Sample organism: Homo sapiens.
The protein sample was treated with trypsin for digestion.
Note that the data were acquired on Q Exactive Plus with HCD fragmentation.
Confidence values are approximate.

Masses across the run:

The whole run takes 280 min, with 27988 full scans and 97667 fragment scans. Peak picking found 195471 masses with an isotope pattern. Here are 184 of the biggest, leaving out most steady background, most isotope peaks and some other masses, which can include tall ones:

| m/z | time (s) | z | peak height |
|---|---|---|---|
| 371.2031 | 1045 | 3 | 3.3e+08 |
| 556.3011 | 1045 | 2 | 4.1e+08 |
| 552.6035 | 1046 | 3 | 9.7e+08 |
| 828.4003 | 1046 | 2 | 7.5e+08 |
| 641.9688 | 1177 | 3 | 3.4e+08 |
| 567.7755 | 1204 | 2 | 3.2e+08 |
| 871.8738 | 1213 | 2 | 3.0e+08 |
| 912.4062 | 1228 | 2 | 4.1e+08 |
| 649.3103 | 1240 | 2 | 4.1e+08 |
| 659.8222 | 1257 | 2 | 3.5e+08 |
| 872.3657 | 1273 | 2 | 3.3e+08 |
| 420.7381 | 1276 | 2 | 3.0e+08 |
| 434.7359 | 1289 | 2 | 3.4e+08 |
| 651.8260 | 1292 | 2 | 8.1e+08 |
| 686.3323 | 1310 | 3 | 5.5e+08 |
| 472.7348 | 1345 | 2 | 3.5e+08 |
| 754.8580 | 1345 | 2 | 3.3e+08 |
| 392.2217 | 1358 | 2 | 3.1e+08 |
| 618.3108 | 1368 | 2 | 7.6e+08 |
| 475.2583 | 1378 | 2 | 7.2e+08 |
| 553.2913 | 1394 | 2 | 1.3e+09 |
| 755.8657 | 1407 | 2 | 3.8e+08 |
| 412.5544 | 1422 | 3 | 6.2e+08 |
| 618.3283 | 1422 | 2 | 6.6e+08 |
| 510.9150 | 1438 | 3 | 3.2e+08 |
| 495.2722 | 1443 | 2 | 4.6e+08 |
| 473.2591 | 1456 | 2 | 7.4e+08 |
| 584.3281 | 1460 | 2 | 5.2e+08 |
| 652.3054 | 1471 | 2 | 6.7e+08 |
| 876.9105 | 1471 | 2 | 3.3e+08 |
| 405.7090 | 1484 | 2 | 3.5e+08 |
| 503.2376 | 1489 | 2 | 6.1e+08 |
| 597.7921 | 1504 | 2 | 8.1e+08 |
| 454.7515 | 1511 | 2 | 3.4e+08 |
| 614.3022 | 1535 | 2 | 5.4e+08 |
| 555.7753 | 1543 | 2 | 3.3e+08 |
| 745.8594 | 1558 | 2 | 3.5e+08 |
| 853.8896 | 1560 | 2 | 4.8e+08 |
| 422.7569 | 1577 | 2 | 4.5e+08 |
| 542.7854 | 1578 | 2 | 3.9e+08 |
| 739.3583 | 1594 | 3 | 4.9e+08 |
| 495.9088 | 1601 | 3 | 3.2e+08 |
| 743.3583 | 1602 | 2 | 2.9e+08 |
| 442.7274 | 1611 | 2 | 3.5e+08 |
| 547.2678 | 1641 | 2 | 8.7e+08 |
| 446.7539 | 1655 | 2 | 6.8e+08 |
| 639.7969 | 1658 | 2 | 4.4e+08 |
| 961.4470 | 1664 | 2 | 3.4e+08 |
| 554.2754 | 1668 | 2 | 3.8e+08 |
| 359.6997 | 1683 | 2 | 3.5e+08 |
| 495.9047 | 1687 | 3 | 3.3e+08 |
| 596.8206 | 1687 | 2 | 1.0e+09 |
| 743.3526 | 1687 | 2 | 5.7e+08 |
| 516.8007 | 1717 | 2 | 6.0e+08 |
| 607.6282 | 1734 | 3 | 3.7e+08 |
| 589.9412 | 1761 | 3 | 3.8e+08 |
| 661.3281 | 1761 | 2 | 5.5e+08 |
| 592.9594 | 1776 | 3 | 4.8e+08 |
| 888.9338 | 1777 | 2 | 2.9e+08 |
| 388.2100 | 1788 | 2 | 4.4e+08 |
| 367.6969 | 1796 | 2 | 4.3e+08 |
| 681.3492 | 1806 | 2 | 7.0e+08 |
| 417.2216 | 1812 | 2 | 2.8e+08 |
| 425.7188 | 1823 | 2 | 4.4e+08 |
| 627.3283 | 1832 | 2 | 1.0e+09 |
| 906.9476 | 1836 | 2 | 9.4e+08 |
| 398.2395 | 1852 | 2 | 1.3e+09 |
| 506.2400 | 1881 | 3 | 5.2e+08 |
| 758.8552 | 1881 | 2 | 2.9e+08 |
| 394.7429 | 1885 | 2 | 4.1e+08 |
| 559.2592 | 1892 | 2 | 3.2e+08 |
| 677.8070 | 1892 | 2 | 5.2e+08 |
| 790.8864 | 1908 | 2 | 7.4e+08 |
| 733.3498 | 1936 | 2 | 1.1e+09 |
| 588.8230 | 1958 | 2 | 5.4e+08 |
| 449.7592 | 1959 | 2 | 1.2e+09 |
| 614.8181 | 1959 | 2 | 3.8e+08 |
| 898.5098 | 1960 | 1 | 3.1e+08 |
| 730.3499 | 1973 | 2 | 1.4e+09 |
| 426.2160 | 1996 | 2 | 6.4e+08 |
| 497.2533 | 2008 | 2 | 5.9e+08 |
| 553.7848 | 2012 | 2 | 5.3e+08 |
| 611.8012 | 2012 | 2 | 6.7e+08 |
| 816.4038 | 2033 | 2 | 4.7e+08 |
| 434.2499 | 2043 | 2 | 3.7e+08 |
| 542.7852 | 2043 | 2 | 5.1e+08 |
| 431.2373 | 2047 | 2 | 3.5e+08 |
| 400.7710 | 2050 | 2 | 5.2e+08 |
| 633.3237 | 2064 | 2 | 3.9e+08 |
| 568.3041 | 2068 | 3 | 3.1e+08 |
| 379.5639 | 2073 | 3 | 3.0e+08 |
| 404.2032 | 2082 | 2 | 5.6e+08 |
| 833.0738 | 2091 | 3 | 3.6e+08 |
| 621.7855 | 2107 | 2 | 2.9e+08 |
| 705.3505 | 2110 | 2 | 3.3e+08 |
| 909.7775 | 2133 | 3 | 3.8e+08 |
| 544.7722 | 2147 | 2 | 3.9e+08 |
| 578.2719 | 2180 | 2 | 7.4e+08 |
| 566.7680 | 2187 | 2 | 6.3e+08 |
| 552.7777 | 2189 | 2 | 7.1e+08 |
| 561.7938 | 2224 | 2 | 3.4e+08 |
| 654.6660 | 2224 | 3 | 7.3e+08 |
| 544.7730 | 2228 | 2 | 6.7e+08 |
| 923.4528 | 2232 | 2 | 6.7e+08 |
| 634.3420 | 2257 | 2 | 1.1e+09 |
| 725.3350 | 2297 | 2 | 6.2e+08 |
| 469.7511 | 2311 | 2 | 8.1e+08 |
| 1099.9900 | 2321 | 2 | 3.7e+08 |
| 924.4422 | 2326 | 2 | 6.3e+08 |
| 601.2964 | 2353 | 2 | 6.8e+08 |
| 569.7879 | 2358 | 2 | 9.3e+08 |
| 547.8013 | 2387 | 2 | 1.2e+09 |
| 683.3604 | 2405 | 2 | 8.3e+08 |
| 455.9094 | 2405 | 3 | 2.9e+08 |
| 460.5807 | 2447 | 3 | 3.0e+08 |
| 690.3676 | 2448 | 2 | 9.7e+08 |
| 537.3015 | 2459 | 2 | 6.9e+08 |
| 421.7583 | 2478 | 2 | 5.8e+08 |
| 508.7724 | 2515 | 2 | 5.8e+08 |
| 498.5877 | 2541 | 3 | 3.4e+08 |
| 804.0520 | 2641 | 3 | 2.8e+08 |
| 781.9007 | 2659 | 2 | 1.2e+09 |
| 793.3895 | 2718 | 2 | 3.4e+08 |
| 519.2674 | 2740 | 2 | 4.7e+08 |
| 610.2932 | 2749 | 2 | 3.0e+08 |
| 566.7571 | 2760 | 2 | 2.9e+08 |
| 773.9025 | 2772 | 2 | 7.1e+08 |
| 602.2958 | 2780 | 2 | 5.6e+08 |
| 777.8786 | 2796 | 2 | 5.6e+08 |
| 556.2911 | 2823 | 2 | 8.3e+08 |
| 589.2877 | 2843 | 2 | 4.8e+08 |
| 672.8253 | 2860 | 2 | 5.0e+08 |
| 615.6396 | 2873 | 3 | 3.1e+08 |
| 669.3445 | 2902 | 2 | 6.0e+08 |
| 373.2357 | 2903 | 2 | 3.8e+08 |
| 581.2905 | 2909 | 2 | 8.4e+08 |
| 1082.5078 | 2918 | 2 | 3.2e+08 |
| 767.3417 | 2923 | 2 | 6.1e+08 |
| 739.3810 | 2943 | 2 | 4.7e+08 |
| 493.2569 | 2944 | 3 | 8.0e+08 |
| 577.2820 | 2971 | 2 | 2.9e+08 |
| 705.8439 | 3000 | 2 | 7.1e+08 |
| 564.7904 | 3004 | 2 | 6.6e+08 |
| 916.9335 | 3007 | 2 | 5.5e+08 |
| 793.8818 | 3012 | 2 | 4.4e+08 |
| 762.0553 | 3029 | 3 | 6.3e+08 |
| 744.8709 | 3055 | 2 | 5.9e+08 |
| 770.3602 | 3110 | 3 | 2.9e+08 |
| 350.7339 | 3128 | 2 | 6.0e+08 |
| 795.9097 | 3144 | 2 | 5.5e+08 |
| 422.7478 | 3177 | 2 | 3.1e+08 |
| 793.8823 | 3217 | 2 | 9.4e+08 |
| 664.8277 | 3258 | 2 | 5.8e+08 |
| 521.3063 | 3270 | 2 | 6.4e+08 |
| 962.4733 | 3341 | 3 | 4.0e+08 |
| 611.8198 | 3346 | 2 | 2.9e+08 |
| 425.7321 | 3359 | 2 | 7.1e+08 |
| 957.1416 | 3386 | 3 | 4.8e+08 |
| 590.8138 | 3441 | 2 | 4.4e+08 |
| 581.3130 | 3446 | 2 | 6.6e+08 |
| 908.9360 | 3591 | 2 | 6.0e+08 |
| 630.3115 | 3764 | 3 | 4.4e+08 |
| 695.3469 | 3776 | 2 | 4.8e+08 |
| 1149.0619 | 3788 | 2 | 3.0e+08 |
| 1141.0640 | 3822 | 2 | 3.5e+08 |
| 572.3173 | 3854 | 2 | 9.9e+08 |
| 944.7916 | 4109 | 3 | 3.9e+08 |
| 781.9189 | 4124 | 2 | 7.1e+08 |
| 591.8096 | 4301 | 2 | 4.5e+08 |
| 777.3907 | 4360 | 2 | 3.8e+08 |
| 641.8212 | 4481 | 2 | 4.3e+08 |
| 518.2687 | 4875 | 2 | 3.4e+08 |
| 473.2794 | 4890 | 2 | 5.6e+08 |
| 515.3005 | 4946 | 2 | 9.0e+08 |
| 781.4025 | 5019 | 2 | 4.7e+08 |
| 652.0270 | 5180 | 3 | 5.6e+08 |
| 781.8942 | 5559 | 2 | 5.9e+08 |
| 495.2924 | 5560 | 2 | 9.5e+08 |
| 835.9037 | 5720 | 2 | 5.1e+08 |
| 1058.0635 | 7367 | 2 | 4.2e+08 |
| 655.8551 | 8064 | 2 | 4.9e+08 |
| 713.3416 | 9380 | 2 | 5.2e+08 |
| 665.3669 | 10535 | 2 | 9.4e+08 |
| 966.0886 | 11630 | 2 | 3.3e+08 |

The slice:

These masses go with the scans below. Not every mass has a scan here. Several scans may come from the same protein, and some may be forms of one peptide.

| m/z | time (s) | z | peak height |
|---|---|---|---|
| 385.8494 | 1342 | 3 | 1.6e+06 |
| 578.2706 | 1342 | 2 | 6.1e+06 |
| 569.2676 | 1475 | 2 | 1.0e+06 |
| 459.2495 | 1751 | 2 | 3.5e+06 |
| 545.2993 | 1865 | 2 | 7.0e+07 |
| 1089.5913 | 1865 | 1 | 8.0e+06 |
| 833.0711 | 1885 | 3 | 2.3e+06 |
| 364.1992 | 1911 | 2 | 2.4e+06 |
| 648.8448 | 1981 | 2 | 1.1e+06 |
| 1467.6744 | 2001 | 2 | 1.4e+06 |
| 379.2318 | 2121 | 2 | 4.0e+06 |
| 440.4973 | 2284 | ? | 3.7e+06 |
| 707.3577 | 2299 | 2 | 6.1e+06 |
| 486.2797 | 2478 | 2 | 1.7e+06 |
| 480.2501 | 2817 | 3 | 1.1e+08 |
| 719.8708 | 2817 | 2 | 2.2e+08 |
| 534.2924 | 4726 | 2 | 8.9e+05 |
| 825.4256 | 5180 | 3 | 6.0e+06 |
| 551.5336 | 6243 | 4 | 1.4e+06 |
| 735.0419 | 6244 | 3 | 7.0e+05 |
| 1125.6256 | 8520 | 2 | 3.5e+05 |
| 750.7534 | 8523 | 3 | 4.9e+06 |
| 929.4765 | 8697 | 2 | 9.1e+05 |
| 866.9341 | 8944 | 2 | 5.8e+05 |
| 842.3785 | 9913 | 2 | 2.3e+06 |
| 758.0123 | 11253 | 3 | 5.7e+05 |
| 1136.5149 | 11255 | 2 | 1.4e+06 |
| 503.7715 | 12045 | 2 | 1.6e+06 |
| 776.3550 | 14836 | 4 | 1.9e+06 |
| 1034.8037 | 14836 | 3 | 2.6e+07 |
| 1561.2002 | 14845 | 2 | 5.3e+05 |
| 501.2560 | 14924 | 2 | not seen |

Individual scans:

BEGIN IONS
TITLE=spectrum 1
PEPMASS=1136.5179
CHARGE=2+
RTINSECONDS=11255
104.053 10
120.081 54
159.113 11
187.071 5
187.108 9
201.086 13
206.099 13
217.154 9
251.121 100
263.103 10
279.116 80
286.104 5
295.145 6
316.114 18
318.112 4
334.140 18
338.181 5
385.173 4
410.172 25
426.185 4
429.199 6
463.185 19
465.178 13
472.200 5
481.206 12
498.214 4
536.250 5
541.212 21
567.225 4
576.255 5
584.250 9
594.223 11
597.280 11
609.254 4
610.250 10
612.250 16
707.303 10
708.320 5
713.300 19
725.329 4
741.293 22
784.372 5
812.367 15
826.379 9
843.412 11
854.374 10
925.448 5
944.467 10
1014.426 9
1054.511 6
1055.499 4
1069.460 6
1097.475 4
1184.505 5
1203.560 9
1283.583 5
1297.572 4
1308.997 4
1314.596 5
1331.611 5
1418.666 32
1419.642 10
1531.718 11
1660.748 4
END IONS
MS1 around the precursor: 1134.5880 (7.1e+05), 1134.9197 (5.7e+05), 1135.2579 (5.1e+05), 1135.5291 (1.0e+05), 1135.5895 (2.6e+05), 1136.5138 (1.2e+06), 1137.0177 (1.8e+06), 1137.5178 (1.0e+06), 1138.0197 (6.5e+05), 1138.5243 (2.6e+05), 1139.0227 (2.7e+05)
Candidates:
  MFFDAELSQMQTHVSDTSVV	almost certain, 99%
What each peak is:
* 104.053 = M immonium
* 120.081 = F immonium
* 159.113 = int(VS-CO)
* 187.071 = int(DA)
* 187.108 = int(VS)
* 201.086 = int(AE)
* 217.154 = y2
* 251.121 = a2
* 263.103 = int(FD)
* 279.116 = b2
* 295.145 = int(FF)
* 316.114 = int(DAE)
* 334.140 = int(FDA)
* 338.181 = int(THV)
* 410.172 = int(FFD)
* 426.185 = b3
* 429.199 = int(DAEL)
* 463.185 = int(FDAE)
* 481.206 = int(FFDA)
* 498.214 = int(MQTH)
* 541.212 = b4
* 584.250 = a5
* 612.250 = b5
* 713.300 = a6
* 741.293 = b6
* 826.379 = a7
* 843.412 = y8
* 854.374 = b7
* 944.467 = y9
* 1054.511 = y10-H2O
* 1055.499 = y10-NH3
* 1069.460 = b9
* 1203.560 = y11
* 1314.596 = y12-NH3
* 1331.611 = y12
* 1418.666 = y13
* 1531.718 = y14

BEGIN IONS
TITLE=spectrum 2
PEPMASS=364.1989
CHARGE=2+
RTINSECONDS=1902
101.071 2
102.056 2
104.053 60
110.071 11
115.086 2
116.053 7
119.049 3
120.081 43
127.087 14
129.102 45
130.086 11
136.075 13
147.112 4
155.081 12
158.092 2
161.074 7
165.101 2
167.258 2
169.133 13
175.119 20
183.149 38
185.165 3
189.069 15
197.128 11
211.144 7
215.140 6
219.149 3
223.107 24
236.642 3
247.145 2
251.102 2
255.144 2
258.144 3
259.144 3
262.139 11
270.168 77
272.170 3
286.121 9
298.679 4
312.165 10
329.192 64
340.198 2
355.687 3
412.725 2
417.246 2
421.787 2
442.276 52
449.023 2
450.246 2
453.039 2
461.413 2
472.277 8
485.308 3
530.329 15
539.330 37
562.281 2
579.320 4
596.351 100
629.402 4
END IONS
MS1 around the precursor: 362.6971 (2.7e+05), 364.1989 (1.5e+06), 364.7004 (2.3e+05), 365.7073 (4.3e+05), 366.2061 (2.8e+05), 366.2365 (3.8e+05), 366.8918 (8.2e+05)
Candidates:
  MGPLGPR	almost certain, 99%
What each peak is:
* 104.053 = M immonium
* 127.087 = int(GP-CO)
* 155.081 = int(GP)
* 158.092 = y1-NH3
* 161.074 = a2
* 175.119 = y1
* 183.149 = int(PL-CO)
* 189.069 = b2
* 211.144 = int(PL)
* 255.144 = y2-NH3
* 270.168 = y5++
* 272.170 = y2
* 286.121 = b3
* 298.679 = y6++
* 312.165 = y3-NH3
* 329.192 = y3
* 355.687 = prec-NH3++
* 442.276 = y4
* 539.330 = y5
* 579.320 = y6-NH3
* 596.351 = y6

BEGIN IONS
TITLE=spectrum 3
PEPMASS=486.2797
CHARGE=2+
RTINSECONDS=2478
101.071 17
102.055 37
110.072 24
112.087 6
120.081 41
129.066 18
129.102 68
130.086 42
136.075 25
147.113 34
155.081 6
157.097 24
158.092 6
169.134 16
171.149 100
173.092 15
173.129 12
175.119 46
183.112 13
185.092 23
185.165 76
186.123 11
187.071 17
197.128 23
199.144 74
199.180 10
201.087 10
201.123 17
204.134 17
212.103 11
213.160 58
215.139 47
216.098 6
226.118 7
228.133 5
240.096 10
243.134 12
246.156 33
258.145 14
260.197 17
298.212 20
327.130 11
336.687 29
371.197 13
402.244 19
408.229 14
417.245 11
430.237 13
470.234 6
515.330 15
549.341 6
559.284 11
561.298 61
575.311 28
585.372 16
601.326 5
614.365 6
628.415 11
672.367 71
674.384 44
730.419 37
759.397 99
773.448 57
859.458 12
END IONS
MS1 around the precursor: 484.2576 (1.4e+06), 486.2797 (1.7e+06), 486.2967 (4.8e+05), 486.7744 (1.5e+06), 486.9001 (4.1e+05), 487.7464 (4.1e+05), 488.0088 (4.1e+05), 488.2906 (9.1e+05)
Candidates:
  VLSPSLEAR	almost certain, 99%
What each peak is:
* 102.055 = E immonium
* 112.087 = R-NH3 immonium
* 158.092 = y1-NH3
* 175.119 = y1
* 185.165 = a2
* 213.160 = b2
* 246.156 = y2
* 336.687 = y6++
* 371.197 = y7-H2O++
* 575.311 = y5
* 672.367 = y6
* 759.397 = y7

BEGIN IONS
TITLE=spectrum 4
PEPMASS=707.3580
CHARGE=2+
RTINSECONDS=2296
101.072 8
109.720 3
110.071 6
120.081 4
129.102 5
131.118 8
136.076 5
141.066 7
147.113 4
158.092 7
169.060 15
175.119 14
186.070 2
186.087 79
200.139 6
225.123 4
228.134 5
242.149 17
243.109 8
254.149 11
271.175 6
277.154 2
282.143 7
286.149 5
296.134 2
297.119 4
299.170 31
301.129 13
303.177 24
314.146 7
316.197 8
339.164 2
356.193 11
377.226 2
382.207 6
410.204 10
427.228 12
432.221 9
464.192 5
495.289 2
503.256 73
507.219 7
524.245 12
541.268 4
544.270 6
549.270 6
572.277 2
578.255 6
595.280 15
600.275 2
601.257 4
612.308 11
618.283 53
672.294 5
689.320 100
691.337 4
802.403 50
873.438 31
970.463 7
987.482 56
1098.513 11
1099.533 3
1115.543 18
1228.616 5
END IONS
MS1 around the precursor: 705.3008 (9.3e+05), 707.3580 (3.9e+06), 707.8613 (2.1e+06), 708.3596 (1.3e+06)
Candidates:
  ANLQNAIADAEQR	almost certain, 99%
What each peak is:
* 101.072 = Q immonium
* 158.092 = a2
* 169.060 = b2-NH3
* 175.119 = y1
* 186.087 = b2
* 200.139 = int(NL-CO)
* 228.134 = int(NL)
* 242.149 = int(LQ)
* 243.109 = int(QN)
* 271.175 = a3
* 282.143 = b3-NH3
* 286.149 = y2-NH3
* 299.170 = b3
* 303.177 = y2
* 314.146 = int(QNA)
* 356.193 = int(NLQ)
* 410.204 = b4-NH3
* 427.228 = b4
* 432.221 = y3
* 503.256 = y4
* 524.245 = b5-NH3
* 541.268 = b5
* 549.270 = y10-H2O++
* 595.280 = b6-NH3
* 600.275 = y5-H2O
* 601.257 = y5-NH3
* 612.308 = b6
* 618.283 = y5
* 672.294 = y6-NH3
* 689.320 = y6
* 802.403 = y7
* 873.438 = y8
* 970.463 = y9-NH3
* 987.482 = y9
* 1098.513 = y10-NH3
* 1115.543 = y10
* 1228.616 = y11

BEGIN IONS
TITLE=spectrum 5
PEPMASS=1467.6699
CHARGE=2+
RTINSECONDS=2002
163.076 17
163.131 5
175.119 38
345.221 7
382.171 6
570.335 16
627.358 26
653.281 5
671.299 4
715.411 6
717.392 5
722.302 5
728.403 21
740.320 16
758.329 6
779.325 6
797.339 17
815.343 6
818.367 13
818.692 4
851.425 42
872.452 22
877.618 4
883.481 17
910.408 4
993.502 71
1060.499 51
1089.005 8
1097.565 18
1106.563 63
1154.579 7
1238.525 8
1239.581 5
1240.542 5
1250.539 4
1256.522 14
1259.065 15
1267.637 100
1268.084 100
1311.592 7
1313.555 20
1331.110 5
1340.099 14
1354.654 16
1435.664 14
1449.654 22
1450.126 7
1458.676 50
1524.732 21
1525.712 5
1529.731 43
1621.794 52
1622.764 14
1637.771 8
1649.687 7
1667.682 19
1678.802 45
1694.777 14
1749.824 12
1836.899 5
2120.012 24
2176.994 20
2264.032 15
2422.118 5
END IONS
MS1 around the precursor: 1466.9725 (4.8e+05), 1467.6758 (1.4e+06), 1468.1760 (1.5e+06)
Candidates:
  GPTGSP(+15.99)GTSGP(+15.99)P(+15.99)GSAGPP(+15.99)GSP(+15.99)GPQGSTGPQGIR	more likely than not, 75%
What each peak is:
* 175.119 = y1
* 345.221 = y3
* 382.171 = b5-H2O
* 570.335 = y5
* 627.358 = y6
* 653.281 = b8-H2O
* 671.299 = b8
* 728.403 = y7
* 740.320 = b9-H2O
* 758.329 = b9
* 797.339 = b10-H2O
* 815.343 = b10
* 872.452 = y9
* 1060.499 = y23++
* 1089.005 = y24++
* 1097.565 = y11
* 1154.579 = y12
* 1238.525 = b15-H2O
* 1256.522 = b15
* 1259.065 = y28-H2O++
* 1267.637 = y13
* 1268.084 = y28++
* 1311.592 = y29++
* 1313.555 = b16
* 1331.110 = y30-H2O++
* 1340.099 = y30++
* 1354.654 = y14
* 1458.676 = prec-H2O++
* 1524.732 = y16
* 1621.794 = y17
* 1649.687 = b20-H2O
* 1667.682 = b20
* 1678.802 = y18
* 1749.824 = y19
* 1836.899 = y20
* 2120.012 = y23
* 2176.994 = y24
* 2264.032 = y25
* 2422.118 = y27

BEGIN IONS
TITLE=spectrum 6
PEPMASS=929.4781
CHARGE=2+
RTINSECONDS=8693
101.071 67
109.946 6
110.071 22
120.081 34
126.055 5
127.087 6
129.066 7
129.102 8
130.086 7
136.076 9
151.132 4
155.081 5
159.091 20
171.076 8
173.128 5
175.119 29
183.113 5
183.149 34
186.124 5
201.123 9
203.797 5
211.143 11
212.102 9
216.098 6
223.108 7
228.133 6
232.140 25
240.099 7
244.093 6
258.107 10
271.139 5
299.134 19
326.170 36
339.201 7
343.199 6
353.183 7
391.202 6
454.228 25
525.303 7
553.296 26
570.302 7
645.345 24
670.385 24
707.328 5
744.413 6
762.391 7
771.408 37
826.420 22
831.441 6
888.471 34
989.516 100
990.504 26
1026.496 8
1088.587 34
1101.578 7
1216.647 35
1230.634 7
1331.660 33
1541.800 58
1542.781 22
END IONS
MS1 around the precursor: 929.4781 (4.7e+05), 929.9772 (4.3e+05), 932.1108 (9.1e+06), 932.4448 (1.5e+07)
Candidates:
  TSQPLDQVTGSVWNLGR	almost certain, 99%
What each peak is:
* 101.071 = Q immonium
* 159.091 = W immonium
* 171.076 = b2-H2O
* 173.128 = int(VT-CO)
* 175.119 = y1
* 183.113 = int(VT-H2O)
* 183.149 = int(PL-CO)
* 201.123 = int(VT)
* 211.143 = int(PL)
* 216.098 = int(SQ)
* 228.133 = int(QV)
* 232.140 = y2
* 244.093 = int(DQ)
* 299.134 = b3-H2O
* 326.170 = int(PLD)
* 339.201 = int(QPL)
* 454.228 = int(QPLD)
* 553.296 = int(PLDQV)
* 645.345 = y5
* 744.413 = y6
* 762.391 = y14-H2O++
* 771.408 = y14++
* 826.420 = y15-H2O++
* 831.441 = y7
* 888.471 = y8
* 989.516 = y9
* 1088.587 = y10
* 1216.647 = y11
* 1331.660 = y12
* 1541.800 = y14

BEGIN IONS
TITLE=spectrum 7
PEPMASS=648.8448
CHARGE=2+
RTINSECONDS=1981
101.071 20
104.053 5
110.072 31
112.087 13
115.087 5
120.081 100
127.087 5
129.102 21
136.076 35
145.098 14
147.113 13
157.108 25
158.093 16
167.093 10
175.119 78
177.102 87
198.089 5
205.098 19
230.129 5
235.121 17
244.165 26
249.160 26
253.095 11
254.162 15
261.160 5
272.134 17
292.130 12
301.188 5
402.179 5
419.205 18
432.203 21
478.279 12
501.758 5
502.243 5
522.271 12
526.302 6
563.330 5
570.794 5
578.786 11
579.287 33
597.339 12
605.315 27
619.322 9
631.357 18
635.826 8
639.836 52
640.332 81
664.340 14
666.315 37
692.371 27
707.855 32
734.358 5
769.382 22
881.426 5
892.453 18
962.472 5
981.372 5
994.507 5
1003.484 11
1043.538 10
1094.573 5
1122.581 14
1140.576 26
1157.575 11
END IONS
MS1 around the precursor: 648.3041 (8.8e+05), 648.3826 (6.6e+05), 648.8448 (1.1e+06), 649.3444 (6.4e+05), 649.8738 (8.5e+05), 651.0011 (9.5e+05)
Candidates:
  RPHVDEFLQR	almost certain, 99%
What each peak is:
* 101.071 = Q immonium
* 110.072 = H immonium
* 112.087 = R-NH3 immonium
* 120.081 = F immonium
* 157.108 = y1-H2O
* 158.093 = y1-NH3
* 175.119 = y1
* 235.121 = int(PH)
* 254.162 = b2
* 261.160 = int(FL)
* 522.271 = y8++
* 563.330 = y4
* 570.794 = y9++
* 605.315 = b5
* 639.836 = prec-H2O++
* 640.332 = prec-NH3++
* 692.371 = y5
* 734.358 = b6
* 881.426 = b7
* 994.507 = b8
* 1140.576 = y9

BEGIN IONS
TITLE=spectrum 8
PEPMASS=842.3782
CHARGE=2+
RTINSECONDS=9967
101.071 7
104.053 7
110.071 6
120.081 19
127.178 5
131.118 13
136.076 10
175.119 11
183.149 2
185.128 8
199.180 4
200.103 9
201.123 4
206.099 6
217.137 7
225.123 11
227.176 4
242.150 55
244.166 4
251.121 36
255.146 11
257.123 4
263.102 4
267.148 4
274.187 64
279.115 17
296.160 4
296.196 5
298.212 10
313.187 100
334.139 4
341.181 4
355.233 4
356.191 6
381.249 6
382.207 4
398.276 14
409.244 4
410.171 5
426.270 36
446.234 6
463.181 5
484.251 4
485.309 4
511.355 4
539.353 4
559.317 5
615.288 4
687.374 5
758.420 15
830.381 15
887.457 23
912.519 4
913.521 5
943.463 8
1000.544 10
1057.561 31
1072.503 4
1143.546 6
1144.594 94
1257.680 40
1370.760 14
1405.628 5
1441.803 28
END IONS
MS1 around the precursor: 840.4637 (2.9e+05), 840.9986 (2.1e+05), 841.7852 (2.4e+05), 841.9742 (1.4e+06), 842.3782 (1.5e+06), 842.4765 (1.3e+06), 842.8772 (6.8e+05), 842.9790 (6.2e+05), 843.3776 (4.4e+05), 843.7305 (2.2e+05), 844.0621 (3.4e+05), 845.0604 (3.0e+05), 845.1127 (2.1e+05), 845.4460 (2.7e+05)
Relative to scan 1, this peptide measures about 588.28 Da lighter. Recurring here: scan 1's b2. Moved by the same mass: scan 1's y9 to 356.191 (y3 here), y11 to 615.288 (y5 here), y13 to 830.381 (y7 here).
Candidates:
  MFFDAELSQMQTHV	almost certain, 98%
What each peak is:
* 101.071 = Q immonium
* 104.053 = M immonium
* 110.071 = H immonium
* 120.081 = F immonium
* 251.121 = a2
* 255.146 = y2
* 279.115 = b2
* 356.191 = y3
* 484.251 = y4
* 615.288 = y5
* 830.381 = y7
* 943.463 = y8
* 1072.503 = y9
* 1143.546 = y10
* 1405.628 = y12

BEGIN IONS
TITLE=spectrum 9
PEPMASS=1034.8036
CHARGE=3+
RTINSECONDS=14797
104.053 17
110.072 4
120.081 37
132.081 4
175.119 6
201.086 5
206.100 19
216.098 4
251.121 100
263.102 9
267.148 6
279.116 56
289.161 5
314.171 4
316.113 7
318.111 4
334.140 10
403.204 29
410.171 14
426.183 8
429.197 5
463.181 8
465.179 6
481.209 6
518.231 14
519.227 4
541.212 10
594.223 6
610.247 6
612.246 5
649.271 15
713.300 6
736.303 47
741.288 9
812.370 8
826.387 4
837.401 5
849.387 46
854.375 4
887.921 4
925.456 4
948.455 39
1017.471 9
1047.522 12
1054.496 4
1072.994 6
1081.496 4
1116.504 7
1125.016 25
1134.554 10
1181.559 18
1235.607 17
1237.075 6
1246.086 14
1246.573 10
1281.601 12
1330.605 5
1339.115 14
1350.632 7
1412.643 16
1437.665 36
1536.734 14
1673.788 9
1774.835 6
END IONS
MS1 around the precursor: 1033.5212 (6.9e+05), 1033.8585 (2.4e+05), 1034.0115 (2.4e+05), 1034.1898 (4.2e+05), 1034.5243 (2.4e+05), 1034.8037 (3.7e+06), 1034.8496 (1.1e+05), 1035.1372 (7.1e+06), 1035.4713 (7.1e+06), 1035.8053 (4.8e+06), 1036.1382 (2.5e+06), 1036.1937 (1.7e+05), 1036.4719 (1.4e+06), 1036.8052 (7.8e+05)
Relative to scan 1, this peptide measures about 830.37 Da heavier. Recurring here: that scan's b2, b3, b4, b5, b6 and b7. Moved by the same mass: that scan's y2 to 1047.522 (y9 here), y8 to 1673.788 (y15 here), y9 to 1774.835 (y16 here).
Candidates:
  MFFDAELSQMQTHVSDTSVVLSMDNNR	almost certain, 99%
What each peak is:
* 104.053 = M immonium
* 110.072 = H immonium
* 120.081 = F immonium
* 175.119 = y1
* 201.086 = int(AE)
* 216.098 = int(SQ)
* 251.121 = a2
* 263.102 = int(FD)
* 279.116 = b2
* 289.161 = y2
* 314.171 = int(AEL)
* 316.113 = int(DAE)
* 334.140 = int(FDA)
* 403.204 = y3
* 410.171 = int(FFD)
* 426.183 = b3
* 429.197 = int(DAEL)
* 463.181 = int(FDAE)
* 481.209 = int(FFDA)
* 518.231 = y4
* 541.212 = b4
* 612.246 = b5
* 649.271 = y5
* 713.300 = a6
* 736.303 = y6
* 741.288 = b6
* 837.401 = y15++
* 849.387 = y7
* 854.375 = b7
* 887.921 = y16++
* 948.455 = y8
* 1017.471 = y18++
* 1047.522 = y9
* 1072.994 = y19-NH3++
* 1081.496 = y19++
* 1116.504 = y20-NH3++
* 1125.016 = y20++
* 1134.554 = y10
* 1181.559 = y21++
* 1235.607 = y11
* 1237.075 = y22-H2O++
* 1246.086 = y22++
* 1281.601 = y23++
* 1330.605 = y24-NH3++
* 1339.115 = y24++
* 1350.632 = y12
* 1412.643 = y25++
* 1437.665 = y13
* 1536.734 = y14
* 1673.788 = y15
* 1774.835 = y16

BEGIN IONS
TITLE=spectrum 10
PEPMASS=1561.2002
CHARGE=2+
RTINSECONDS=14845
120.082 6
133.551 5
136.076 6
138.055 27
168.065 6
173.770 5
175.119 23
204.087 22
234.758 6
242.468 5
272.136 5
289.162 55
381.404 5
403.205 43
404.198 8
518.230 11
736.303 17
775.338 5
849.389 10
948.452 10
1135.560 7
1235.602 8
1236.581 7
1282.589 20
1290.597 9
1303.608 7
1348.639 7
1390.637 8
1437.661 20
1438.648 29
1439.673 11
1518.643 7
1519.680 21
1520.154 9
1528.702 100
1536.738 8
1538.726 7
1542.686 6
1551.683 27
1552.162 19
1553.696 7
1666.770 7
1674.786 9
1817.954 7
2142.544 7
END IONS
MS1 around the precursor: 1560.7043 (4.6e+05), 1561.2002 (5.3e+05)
Candidates:
  MFFDAELSQM(+15.99)QTHVSDTSVVLSMDNNR via the M+3 peak	about even, 45%
  M(+15.99)FFDAELSQMQTHVSDTSVVLSMDNNR via the M+3 peak	about even, 40%
What each peak is under the best match:
* 120.082 = F immonium
* 175.119 = y1
* 272.136 = y2-NH3
* 289.162 = y2
* 403.205 = y3
* 518.230 = y4
* 736.303 = y6
* 849.389 = y7
* 948.452 = y8
* 1235.602 = y11
* 1437.661 = y13
* 1536.738 = y14

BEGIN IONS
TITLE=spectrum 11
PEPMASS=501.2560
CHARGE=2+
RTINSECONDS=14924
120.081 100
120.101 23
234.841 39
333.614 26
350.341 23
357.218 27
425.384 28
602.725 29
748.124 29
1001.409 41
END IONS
Candidates:
  RSLEDEPR	about even, 60%
What each peak is:
* 357.218 = b3

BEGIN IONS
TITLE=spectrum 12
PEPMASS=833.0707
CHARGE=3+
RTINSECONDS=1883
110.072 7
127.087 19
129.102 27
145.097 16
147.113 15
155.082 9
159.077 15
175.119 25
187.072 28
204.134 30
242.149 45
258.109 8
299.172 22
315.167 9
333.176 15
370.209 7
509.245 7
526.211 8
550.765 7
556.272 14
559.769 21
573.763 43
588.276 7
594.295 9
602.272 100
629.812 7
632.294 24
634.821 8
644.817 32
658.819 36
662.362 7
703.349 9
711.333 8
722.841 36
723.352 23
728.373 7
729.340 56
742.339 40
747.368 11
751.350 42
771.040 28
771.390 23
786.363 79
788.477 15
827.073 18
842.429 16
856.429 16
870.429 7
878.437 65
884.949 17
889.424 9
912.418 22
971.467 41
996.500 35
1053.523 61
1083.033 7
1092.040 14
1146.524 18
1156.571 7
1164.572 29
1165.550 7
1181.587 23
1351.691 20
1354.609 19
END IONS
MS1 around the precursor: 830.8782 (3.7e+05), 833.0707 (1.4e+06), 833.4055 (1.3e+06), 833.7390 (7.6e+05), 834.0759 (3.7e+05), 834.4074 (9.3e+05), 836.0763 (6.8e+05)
Candidates:
  GEAGP(+15.99)KGEP(+15.99)GPHGIQGPIGPP(+15.99)GEEGK	more likely than not, 75%
What each peak is:
* 110.072 = H immonium
* 127.087 = int(GP-CO)
* 129.102 = y1-H2O
* 147.113 = y1
* 155.082 = int(GP)
* 159.077 = a2
* 187.072 = b2
* 204.134 = y2
* 242.149 = int(P(+15.99)K)
* 258.109 = b3
* 299.172 = int(GP(+15.99)K)
* 315.167 = y3-H2O
* 333.176 = y3
* 370.209 = int(AGP(+15.99)K)
* 526.211 = int(PP(+15.99)GEE)
* 556.272 = b6
* 573.763 = b12++
* 602.272 = b13++
* 632.294 = y6
* 658.819 = b14++
* 711.333 = y7-H2O
* 722.841 = b15++
* 729.340 = y7
* 742.339 = b8
* 747.368 = y23+++
* 751.350 = b16++
* 786.363 = y8
* 827.073 = prec-H2O+++
* 856.429 = b18++
* 878.437 = y18++
* 884.949 = b19++
* 912.418 = b10
* 971.467 = y20++
* 996.500 = y10
* 1053.523 = y11
* 1083.033 = b23++
* 1092.040 = y22++
* 1146.524 = b12
* 1164.572 = y12-NH3
* 1181.587 = y12
* 1351.691 = y14

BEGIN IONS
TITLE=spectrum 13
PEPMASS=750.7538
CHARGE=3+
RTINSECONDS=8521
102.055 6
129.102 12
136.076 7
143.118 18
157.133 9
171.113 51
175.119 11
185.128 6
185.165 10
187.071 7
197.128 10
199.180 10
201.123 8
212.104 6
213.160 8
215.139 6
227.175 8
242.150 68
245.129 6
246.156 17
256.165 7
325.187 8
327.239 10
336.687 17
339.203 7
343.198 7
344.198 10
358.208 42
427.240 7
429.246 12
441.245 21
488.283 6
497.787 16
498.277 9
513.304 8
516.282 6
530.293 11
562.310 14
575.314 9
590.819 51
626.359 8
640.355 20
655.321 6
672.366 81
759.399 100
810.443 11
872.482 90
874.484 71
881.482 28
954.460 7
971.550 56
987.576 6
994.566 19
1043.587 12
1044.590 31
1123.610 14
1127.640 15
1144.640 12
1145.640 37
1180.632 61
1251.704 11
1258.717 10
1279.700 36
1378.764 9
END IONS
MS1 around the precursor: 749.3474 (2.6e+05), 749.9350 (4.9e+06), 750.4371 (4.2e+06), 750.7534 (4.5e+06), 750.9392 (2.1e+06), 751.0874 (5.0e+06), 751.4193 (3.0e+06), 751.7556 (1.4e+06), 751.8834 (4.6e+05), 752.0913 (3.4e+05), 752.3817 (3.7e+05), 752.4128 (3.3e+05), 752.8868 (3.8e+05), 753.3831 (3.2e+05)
Relative to scan 3, the neutral mass is about 1278.69 Da heavier. The peaks in common include scan 3's y1, y2, y5, y6, y6++ and y7.
Candidates:
  LLSRPQDALEGVVLSPSLEAR	almost certain, 99%
What each peak is:
* 102.055 = E immonium
* 157.133 = int(AL-CO)
* 175.119 = y1
* 185.128 = int(AL)
* 185.165 = int(VL-CO)
* 187.071 = int(DA)
* 199.180 = a2
* 201.123 = int(LS)
* 213.160 = int(VL)
* 227.175 = b2
* 246.156 = y2
* 256.165 = int(GVV)
* 336.687 = y6++
* 441.245 = b8++
* 488.283 = y4
* 497.787 = b9++
* 562.310 = b10++
* 575.314 = y5
* 590.819 = b11++
* 640.355 = b12++
* 672.366 = y6
* 759.399 = y7
* 810.443 = b7
* 872.482 = y8
* 881.482 = b8
* 971.550 = y9
* 994.566 = b9
* 1123.610 = b10
* 1127.640 = y11
* 1180.632 = b11
* 1251.704 = a12
* 1279.700 = b12
* 1378.764 = b13

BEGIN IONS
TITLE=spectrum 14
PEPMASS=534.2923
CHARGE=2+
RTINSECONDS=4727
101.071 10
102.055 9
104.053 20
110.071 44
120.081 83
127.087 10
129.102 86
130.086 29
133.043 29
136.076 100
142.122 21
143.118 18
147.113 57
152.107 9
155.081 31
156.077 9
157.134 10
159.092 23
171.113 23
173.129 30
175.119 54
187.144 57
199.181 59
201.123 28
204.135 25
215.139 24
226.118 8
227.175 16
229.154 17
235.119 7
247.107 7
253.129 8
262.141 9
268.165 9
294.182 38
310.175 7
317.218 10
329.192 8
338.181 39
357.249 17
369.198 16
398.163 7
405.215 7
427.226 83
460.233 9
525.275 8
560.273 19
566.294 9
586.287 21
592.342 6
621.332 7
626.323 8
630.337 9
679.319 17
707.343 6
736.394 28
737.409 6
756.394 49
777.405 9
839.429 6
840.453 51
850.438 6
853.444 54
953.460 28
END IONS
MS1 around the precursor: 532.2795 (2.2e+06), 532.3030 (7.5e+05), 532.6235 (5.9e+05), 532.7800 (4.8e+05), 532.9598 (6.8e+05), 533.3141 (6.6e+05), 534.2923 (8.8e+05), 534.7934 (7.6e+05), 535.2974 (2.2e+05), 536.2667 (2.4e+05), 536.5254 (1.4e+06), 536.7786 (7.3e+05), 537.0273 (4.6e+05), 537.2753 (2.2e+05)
Candidates:
  LTPGLYEFK	almost certain, 98%
What each peak is:
* 102.055 = E immonium
* 120.081 = F immonium
* 129.102 = y1-H2O
* 130.086 = y1-NH3
* 136.076 = Y immonium
* 147.113 = y1
* 187.144 = a2
* 215.139 = b2
* 268.165 = int(PGL)
* 294.182 = y2
* 405.215 = y3-H2O
* 427.226 = y7++
* 560.273 = int(PGLYE)
* 586.287 = y4
* 707.343 = int(PGLYEF)
* 756.394 = y6
* 853.444 = y7

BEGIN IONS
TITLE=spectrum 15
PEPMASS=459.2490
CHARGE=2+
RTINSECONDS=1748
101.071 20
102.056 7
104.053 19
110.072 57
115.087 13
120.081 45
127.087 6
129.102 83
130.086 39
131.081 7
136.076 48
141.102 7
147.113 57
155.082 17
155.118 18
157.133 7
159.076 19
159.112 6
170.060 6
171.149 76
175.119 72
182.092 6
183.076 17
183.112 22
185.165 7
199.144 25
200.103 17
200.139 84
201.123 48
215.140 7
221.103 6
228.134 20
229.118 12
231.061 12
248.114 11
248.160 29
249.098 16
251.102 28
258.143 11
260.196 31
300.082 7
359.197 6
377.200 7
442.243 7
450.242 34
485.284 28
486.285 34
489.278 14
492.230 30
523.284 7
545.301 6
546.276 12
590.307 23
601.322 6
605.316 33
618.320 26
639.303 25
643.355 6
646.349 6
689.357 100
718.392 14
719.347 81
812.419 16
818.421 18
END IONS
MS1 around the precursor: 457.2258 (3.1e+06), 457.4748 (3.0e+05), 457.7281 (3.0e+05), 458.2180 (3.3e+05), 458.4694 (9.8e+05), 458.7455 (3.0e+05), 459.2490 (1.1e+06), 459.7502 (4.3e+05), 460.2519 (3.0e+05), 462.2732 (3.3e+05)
Candidates:
  VVEMQGVR	almost certain, 98%
What each peak is:
* 101.071 = Q immonium
* 102.056 = E immonium
* 104.053 = M immonium
* 171.149 = a2
* 175.119 = y1
* 199.144 = b2
* 442.243 = y4-NH3
* 450.242 = prec-H2O++
* 590.307 = y5
* 719.347 = y6
* 818.421 = y7

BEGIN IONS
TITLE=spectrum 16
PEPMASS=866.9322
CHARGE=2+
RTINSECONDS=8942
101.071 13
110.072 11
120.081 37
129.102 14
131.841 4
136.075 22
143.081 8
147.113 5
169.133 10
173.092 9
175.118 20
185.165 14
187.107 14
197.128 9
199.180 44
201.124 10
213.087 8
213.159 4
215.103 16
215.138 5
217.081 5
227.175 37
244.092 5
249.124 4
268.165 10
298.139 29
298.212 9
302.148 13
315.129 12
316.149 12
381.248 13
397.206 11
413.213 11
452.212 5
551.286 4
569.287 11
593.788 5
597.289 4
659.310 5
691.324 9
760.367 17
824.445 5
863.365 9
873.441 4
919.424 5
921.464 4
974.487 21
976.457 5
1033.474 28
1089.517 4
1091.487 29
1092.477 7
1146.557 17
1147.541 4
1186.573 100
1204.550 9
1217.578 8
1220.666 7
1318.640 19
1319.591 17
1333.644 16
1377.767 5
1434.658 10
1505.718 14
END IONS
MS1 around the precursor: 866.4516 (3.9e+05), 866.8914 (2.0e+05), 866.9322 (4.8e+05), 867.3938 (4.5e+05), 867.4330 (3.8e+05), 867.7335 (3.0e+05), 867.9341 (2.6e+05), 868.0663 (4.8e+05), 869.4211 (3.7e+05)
Candidates:
  DVTVTAIGIGDMFHEK	almost certain, 99%
What each peak is:
* 110.072 = H immonium
* 120.081 = F immonium
* 129.102 = y1-H2O
* 147.113 = y1
* 187.107 = a2
* 215.103 = b2
* 298.139 = b3-H2O
* 316.149 = b3
* 397.206 = b4-H2O
* 413.213 = y3
* 569.287 = b6-H2O
* 691.324 = y5
* 863.365 = y7
* 976.457 = y8
* 1033.474 = y9
* 1146.557 = y10
* 1217.578 = y11
* 1318.640 = y12
Probably co-isolated: LIATFPDTLTYSAYR/2 at m/z 866.45, with y1 175.118, b2 227.175, b3 298.212, y5 659.310, y7 873.441, y8 974.487, y9 1089.517, y10 1186.573, y11 1333.644, y13 1505.718

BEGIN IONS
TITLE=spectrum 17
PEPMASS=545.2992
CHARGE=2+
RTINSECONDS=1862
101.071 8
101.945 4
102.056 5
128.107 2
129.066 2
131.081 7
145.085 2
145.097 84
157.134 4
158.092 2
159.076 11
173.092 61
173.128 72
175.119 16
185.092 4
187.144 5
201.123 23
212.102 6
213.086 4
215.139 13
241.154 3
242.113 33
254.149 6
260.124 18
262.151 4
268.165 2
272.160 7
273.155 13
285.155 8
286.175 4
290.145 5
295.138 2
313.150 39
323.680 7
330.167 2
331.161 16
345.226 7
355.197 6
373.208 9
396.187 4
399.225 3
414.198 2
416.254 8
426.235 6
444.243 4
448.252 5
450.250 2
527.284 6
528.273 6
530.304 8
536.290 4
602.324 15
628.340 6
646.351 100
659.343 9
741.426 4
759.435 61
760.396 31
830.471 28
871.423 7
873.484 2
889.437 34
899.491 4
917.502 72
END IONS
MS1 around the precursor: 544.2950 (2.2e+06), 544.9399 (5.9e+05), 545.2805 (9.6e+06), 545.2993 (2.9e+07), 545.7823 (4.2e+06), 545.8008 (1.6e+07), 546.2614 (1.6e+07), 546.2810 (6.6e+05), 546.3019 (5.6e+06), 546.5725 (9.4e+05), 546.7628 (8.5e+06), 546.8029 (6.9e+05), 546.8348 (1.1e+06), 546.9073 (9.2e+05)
Candidates:
  TASAITPSVSR	almost certain, 99%
What each peak is:
* 131.081 = int(AS-CO)
* 145.097 = a2
* 158.092 = y1-NH3
* 159.076 = int(AS)
* 173.092 = b2
* 175.119 = y1
* 185.092 = int(PS)
* 187.144 = int(IT-CO)
* 215.139 = int(IT)
* 242.113 = b3-H2O
* 254.149 = int(SAI-H2O)
* 260.124 = b3
* 262.151 = y2
* 268.165 = int(AIT-H2O)
* 272.160 = int(SAI)
* 273.155 = y5++
* 286.175 = int(AIT)
* 313.150 = b4-H2O
* 323.680 = y6++
* 331.161 = b4
* 373.208 = int(SAIT)
* 399.225 = int(ITPS)
* 426.235 = b5-H2O
* 444.243 = b5
* 448.252 = y4
* 450.250 = y9-H2O++
* 527.284 = b6-H2O
* 528.273 = y5-NH3
* 536.290 = prec-H2O++
* 628.340 = y6-H2O
* 646.351 = y6
* 741.426 = y7-H2O
* 759.435 = y7
* 830.471 = y8
* 899.491 = y9-H2O
* 917.502 = y9

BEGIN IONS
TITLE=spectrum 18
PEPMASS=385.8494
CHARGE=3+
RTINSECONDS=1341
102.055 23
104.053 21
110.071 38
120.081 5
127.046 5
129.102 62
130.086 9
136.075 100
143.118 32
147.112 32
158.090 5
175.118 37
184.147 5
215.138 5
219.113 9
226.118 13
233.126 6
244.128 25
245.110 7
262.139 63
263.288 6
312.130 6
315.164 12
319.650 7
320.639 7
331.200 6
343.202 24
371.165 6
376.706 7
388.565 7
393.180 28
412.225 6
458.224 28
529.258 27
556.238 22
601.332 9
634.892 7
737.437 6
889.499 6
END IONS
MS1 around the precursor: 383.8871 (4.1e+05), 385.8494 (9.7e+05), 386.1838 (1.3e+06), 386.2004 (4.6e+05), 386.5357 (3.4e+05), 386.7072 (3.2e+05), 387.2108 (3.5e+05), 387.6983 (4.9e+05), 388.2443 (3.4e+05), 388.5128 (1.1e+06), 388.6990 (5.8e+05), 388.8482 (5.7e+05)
Candidates:
  KDVDAAYMN(+0.98)K	almost certain, 99%
What each peak is:
* 104.053 = M immonium
* 129.102 = y1-H2O
* 130.086 = y1-NH3
* 136.075 = Y immonium
* 147.112 = y1
* 226.118 = b2-H2O
* 244.128 = b2
* 245.110 = y2-NH3
* 262.139 = y2
* 343.202 = b3
* 393.180 = y3
* 458.224 = b4
* 529.258 = b5
* 556.238 = y4

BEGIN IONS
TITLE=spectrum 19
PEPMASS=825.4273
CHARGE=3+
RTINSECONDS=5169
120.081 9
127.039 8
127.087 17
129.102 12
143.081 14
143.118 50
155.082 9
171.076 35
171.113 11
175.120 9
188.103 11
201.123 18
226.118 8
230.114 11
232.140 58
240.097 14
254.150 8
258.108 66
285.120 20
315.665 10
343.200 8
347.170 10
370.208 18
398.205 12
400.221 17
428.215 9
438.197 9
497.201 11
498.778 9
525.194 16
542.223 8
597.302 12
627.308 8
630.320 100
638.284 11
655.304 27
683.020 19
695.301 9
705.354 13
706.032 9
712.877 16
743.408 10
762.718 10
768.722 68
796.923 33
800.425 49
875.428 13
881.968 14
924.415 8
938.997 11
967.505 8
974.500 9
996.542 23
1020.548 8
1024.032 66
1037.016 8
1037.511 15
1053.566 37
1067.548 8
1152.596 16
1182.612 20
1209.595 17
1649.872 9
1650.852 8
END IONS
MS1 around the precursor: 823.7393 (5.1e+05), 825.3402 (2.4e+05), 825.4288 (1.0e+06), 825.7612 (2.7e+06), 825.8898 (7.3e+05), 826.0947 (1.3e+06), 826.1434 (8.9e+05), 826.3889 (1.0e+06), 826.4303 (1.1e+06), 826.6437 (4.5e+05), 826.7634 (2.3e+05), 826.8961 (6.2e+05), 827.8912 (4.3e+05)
Candidates:
  GPVGSSGPKGSQGDPGRPGEPGLPGAR via the M+3 peak	less likely, 30%
What each peak is:
* 127.087 = a2
* 155.082 = b2
* 175.120 = y1
* 254.150 = b3
* 370.208 = a5
* 398.205 = b5

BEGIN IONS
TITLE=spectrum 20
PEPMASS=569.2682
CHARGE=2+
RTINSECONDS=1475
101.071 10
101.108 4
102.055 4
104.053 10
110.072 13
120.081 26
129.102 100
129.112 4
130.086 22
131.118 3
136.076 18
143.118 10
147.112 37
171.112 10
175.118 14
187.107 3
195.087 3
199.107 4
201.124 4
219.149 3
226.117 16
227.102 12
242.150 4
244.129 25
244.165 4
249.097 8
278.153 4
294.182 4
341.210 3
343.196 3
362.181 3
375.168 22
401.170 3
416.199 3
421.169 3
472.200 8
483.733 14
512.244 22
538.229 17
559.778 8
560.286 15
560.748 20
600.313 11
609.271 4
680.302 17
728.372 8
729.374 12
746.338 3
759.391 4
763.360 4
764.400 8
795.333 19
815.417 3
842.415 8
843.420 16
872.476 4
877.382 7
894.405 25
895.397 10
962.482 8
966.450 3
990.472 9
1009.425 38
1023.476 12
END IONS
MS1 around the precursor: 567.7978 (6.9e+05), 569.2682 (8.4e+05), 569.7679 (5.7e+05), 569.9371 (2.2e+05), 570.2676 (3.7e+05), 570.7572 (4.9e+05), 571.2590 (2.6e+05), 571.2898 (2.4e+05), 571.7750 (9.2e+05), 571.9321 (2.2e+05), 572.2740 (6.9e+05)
Compared with scan 18, this peptide measures about 18.00 Da lighter. Recurring here: scan 18's b2, b3 and y1. Shifted by that mass: scan 18's y3 to 375.168, y4 to 538.229.
Candidates:
  KDVDAAYMN(-17.03)K	more likely than not, 70%
What each peak is:
* 101.108 = a1
* 104.053 = M immonium
* 129.102 = y1-H2O
* 130.086 = y1-NH3
* 136.076 = Y immonium
* 147.112 = y1
* 226.117 = b2-H2O
* 227.102 = b2-NH3
* 244.129 = b2
* 343.196 = b3
* 375.168 = y3
* 421.169 = int(DAAY)
* 538.229 = y4
* 560.748 = prec-NH3++
* 609.271 = y5
* 680.302 = y6
* 746.338 = b7-NH3
* 763.360 = b7
* 795.333 = y7
* 877.382 = b8-NH3
* 894.405 = b8
* 1009.425 = y9

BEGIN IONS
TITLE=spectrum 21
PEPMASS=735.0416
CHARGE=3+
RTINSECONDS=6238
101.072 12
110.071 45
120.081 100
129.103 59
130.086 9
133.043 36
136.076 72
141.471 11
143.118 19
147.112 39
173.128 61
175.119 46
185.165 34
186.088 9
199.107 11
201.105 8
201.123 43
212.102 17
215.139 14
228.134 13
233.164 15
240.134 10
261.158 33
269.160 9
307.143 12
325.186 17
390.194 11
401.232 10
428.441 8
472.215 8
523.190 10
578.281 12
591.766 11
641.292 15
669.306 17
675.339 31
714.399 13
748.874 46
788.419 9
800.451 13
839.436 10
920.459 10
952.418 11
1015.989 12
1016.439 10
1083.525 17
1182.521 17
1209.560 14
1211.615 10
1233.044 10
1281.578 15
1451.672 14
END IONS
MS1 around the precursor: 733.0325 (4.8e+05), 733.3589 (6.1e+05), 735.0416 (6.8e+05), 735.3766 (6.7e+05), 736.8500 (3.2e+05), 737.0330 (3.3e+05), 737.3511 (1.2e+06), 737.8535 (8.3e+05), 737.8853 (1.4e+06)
Candidates:
  SLNPNLLAVVTESTDAHHER	highly likely, 90%
What each peak is:
* 110.071 = H immonium
* 173.128 = a2
* 175.119 = y1
* 201.123 = b2
* 325.186 = int(LNP)
* 578.281 = y4
* 591.766 = y10++
* 641.292 = y11++
* 839.436 = y15++
* 952.418 = y8
* 1182.521 = y10
* 1281.578 = y11
* 1451.672 = y13

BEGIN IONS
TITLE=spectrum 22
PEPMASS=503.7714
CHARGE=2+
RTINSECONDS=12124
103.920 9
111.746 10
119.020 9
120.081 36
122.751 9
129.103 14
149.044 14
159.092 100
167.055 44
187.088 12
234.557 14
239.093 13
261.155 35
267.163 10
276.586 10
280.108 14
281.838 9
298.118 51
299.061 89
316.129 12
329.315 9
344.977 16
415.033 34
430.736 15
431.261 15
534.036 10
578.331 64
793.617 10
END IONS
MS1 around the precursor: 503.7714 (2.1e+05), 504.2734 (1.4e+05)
Candidates:
  (+42.01)-SWLFGINK	almost certain, 99%
What each peak is:
* 120.081 = F immonium
* 129.103 = y1-H2O
* 159.092 = W immonium
* 261.155 = y2
* 298.118 = b2-H2O
* 316.129 = b2
* 430.736 = y7-NH3++
* 431.261 = y4
* 578.331 = y5

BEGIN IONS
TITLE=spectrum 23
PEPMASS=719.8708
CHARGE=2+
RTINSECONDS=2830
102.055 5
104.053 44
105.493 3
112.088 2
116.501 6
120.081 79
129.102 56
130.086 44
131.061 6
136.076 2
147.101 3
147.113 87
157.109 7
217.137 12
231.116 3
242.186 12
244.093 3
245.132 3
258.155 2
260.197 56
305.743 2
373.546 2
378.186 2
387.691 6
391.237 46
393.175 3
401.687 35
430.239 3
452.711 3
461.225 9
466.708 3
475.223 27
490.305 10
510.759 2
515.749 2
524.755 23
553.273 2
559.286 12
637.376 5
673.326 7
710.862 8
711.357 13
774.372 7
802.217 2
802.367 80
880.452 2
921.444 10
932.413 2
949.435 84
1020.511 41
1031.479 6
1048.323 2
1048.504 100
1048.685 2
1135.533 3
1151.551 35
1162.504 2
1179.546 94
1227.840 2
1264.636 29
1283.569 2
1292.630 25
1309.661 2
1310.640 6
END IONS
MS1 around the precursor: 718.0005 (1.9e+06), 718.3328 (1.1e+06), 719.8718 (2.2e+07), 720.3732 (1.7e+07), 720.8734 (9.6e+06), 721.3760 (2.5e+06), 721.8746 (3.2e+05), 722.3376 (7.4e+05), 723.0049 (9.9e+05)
Candidates:
  RTTAENEFVMLK	almost certain, 99%
What each peak is:
* 102.055 = E immonium
* 104.053 = M immonium
* 112.088 = R-NH3 immonium
* 120.081 = F immonium
* 129.102 = y1-H2O
* 130.086 = y1-NH3
* 147.113 = y1
* 217.137 = int(ML-CO)
* 231.116 = int(VM)
* 242.186 = y2-H2O
* 244.093 = int(EN)
* 245.132 = int(ML)
* 258.155 = b2
* 260.197 = y2
* 378.186 = int(FVM)
* 391.237 = y3
* 393.175 = b7-NH3++
* 401.687 = b7++
* 430.239 = b4
* 466.708 = b8-NH3++
* 475.223 = b8++
* 490.305 = y4
* 515.749 = b9-H2O++
* 524.755 = b9++
* 559.286 = b5
* 637.376 = y5
* 673.326 = b6
* 710.862 = prec-H2O++
* 711.357 = prec-NH3++
* 774.372 = a7
* 802.367 = b7
* 880.452 = y7
* 921.444 = a8
* 932.413 = b8-NH3
* 949.435 = b8
* 1020.511 = a9
* 1031.479 = b9-NH3
* 1048.504 = b9
* 1151.551 = a10
* 1179.546 = b10
* 1264.636 = a11
* 1292.630 = b11

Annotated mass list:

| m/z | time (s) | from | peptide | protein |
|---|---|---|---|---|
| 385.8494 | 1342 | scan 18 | KDVDAAYMN(+0.98)K | KRT5 (or a close relative) |
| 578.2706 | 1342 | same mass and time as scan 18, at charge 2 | KDVDAAYMN(+0.98)K | KRT5 (or a close relative) |
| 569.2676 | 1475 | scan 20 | KDVDAAYMN(-17.03)K (uncertain) | KRT5 (or a close relative), if the peptide is right |
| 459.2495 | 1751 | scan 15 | VVEMQGVR | KIAA0319L |
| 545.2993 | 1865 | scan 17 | TASAITPSVSR | KRT5 (or a close relative) |
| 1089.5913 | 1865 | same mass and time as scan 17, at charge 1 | TASAITPSVSR | KRT5 (or a close relative) |
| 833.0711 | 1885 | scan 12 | GEAGP(+15.99)KGEP(+15.99)GPHGIQGPIGPP(+15.99)GEEGK (uncertain) | COL5A2, if the peptide is right |
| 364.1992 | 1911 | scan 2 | MGPLGPR | COL5A2 |
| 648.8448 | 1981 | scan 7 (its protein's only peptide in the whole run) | RPHVDEFLQR | CTDSP1 (or a close relative) (rests on one peptide) |
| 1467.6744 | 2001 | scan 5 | GPTGSP(+15.99)GTSGP(+15.99)P(+15.99)GSAGPP(+15.99)GSP(+15.99)GPQGSTGPQGIR (uncertain) | COL5A2, if the peptide is right |
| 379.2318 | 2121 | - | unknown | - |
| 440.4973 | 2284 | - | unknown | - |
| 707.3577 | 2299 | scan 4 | ANLQNAIADAEQR | KRT5 (or a close relative) |
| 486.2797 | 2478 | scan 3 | VLSPSLEAR | ATAD3A (or a close relative) |
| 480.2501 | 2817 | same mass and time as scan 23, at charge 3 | RTTAENEFVMLK | KRT5 (or a close relative) |
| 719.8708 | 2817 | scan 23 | RTTAENEFVMLK | KRT5 (or a close relative) |
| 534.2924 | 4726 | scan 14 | LTPGLYEFK | KIAA0319L |
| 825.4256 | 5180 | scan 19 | GPVGSSGPKGSQGDPGRPGEPGLPGAR via the M+3 peak (only a guess) | COL5A2, if the peptide is right |
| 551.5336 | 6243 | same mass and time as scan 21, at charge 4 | SLNPNLLAVVTESTDAHHER | EMC1 |
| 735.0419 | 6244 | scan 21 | SLNPNLLAVVTESTDAHHER | EMC1 |
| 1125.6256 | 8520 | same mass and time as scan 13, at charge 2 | LLSRPQDALEGVVLSPSLEAR | ATAD3A |
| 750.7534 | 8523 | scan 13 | LLSRPQDALEGVVLSPSLEAR | ATAD3A |
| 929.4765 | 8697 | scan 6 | TSQPLDQVTGSVWNLGR | MCEE |
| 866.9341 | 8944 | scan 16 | DVTVTAIGIGDMFHEK | COL6A2 |
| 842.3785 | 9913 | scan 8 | MFFDAELSQMQTHV | KRT5 (or a close relative) |
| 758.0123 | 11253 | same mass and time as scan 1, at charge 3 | MFFDAELSQMQTHVSDTSVV | KRT5 (or a close relative) |
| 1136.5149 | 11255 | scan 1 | MFFDAELSQMQTHVSDTSVV | KRT5 (or a close relative) |
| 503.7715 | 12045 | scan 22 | (+42.01)-SWLFGINK | ATAD3A |
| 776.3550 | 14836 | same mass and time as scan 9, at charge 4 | MFFDAELSQMQTHVSDTSVVLSMDNNR | KRT5 (or a close relative) |
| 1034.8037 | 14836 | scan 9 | MFFDAELSQMQTHVSDTSVVLSMDNNR | KRT5 (or a close relative) |
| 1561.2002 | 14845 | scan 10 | MFFDAELSQM(+15.99)QTHVSDTSVVLSMDNNR via the M+3 peak (site uncertain) | KRT5 (or a close relative) |
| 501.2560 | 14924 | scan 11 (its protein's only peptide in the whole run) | RSLEDEPR (uncertain) | ADGRG6, if the peptide is right (rests on one peptide) |

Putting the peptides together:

- Scans 1, 4, 8, 9, 10, 17, 18 and 23: 7 peptides of Keratin, type II cytoskeletal 5 (KRT5, P13647). These scans cover residues 19-29, 265-286, 305-331 and 408-420 of its 590 residues. 1 of the peptides could also come from a close relative. Scan 20 may belong here too.
- Scans 3, 13 and 22: 3 peptides of ATPase family AAA domain-containing protein 3A (ATAD3A, Q9NVI7). These scans cover residues 2-9 and 307-327 of its 586 residues. 1 of the peptides could also come from a close relative.
- Scans 14 and 15: 2 peptides of Dyslexia-associated protein KIAA0319-like protein (KIAA0319L, Q8IZA0). These scans cover residues 372-380 and 548-555 of its 1049 residues.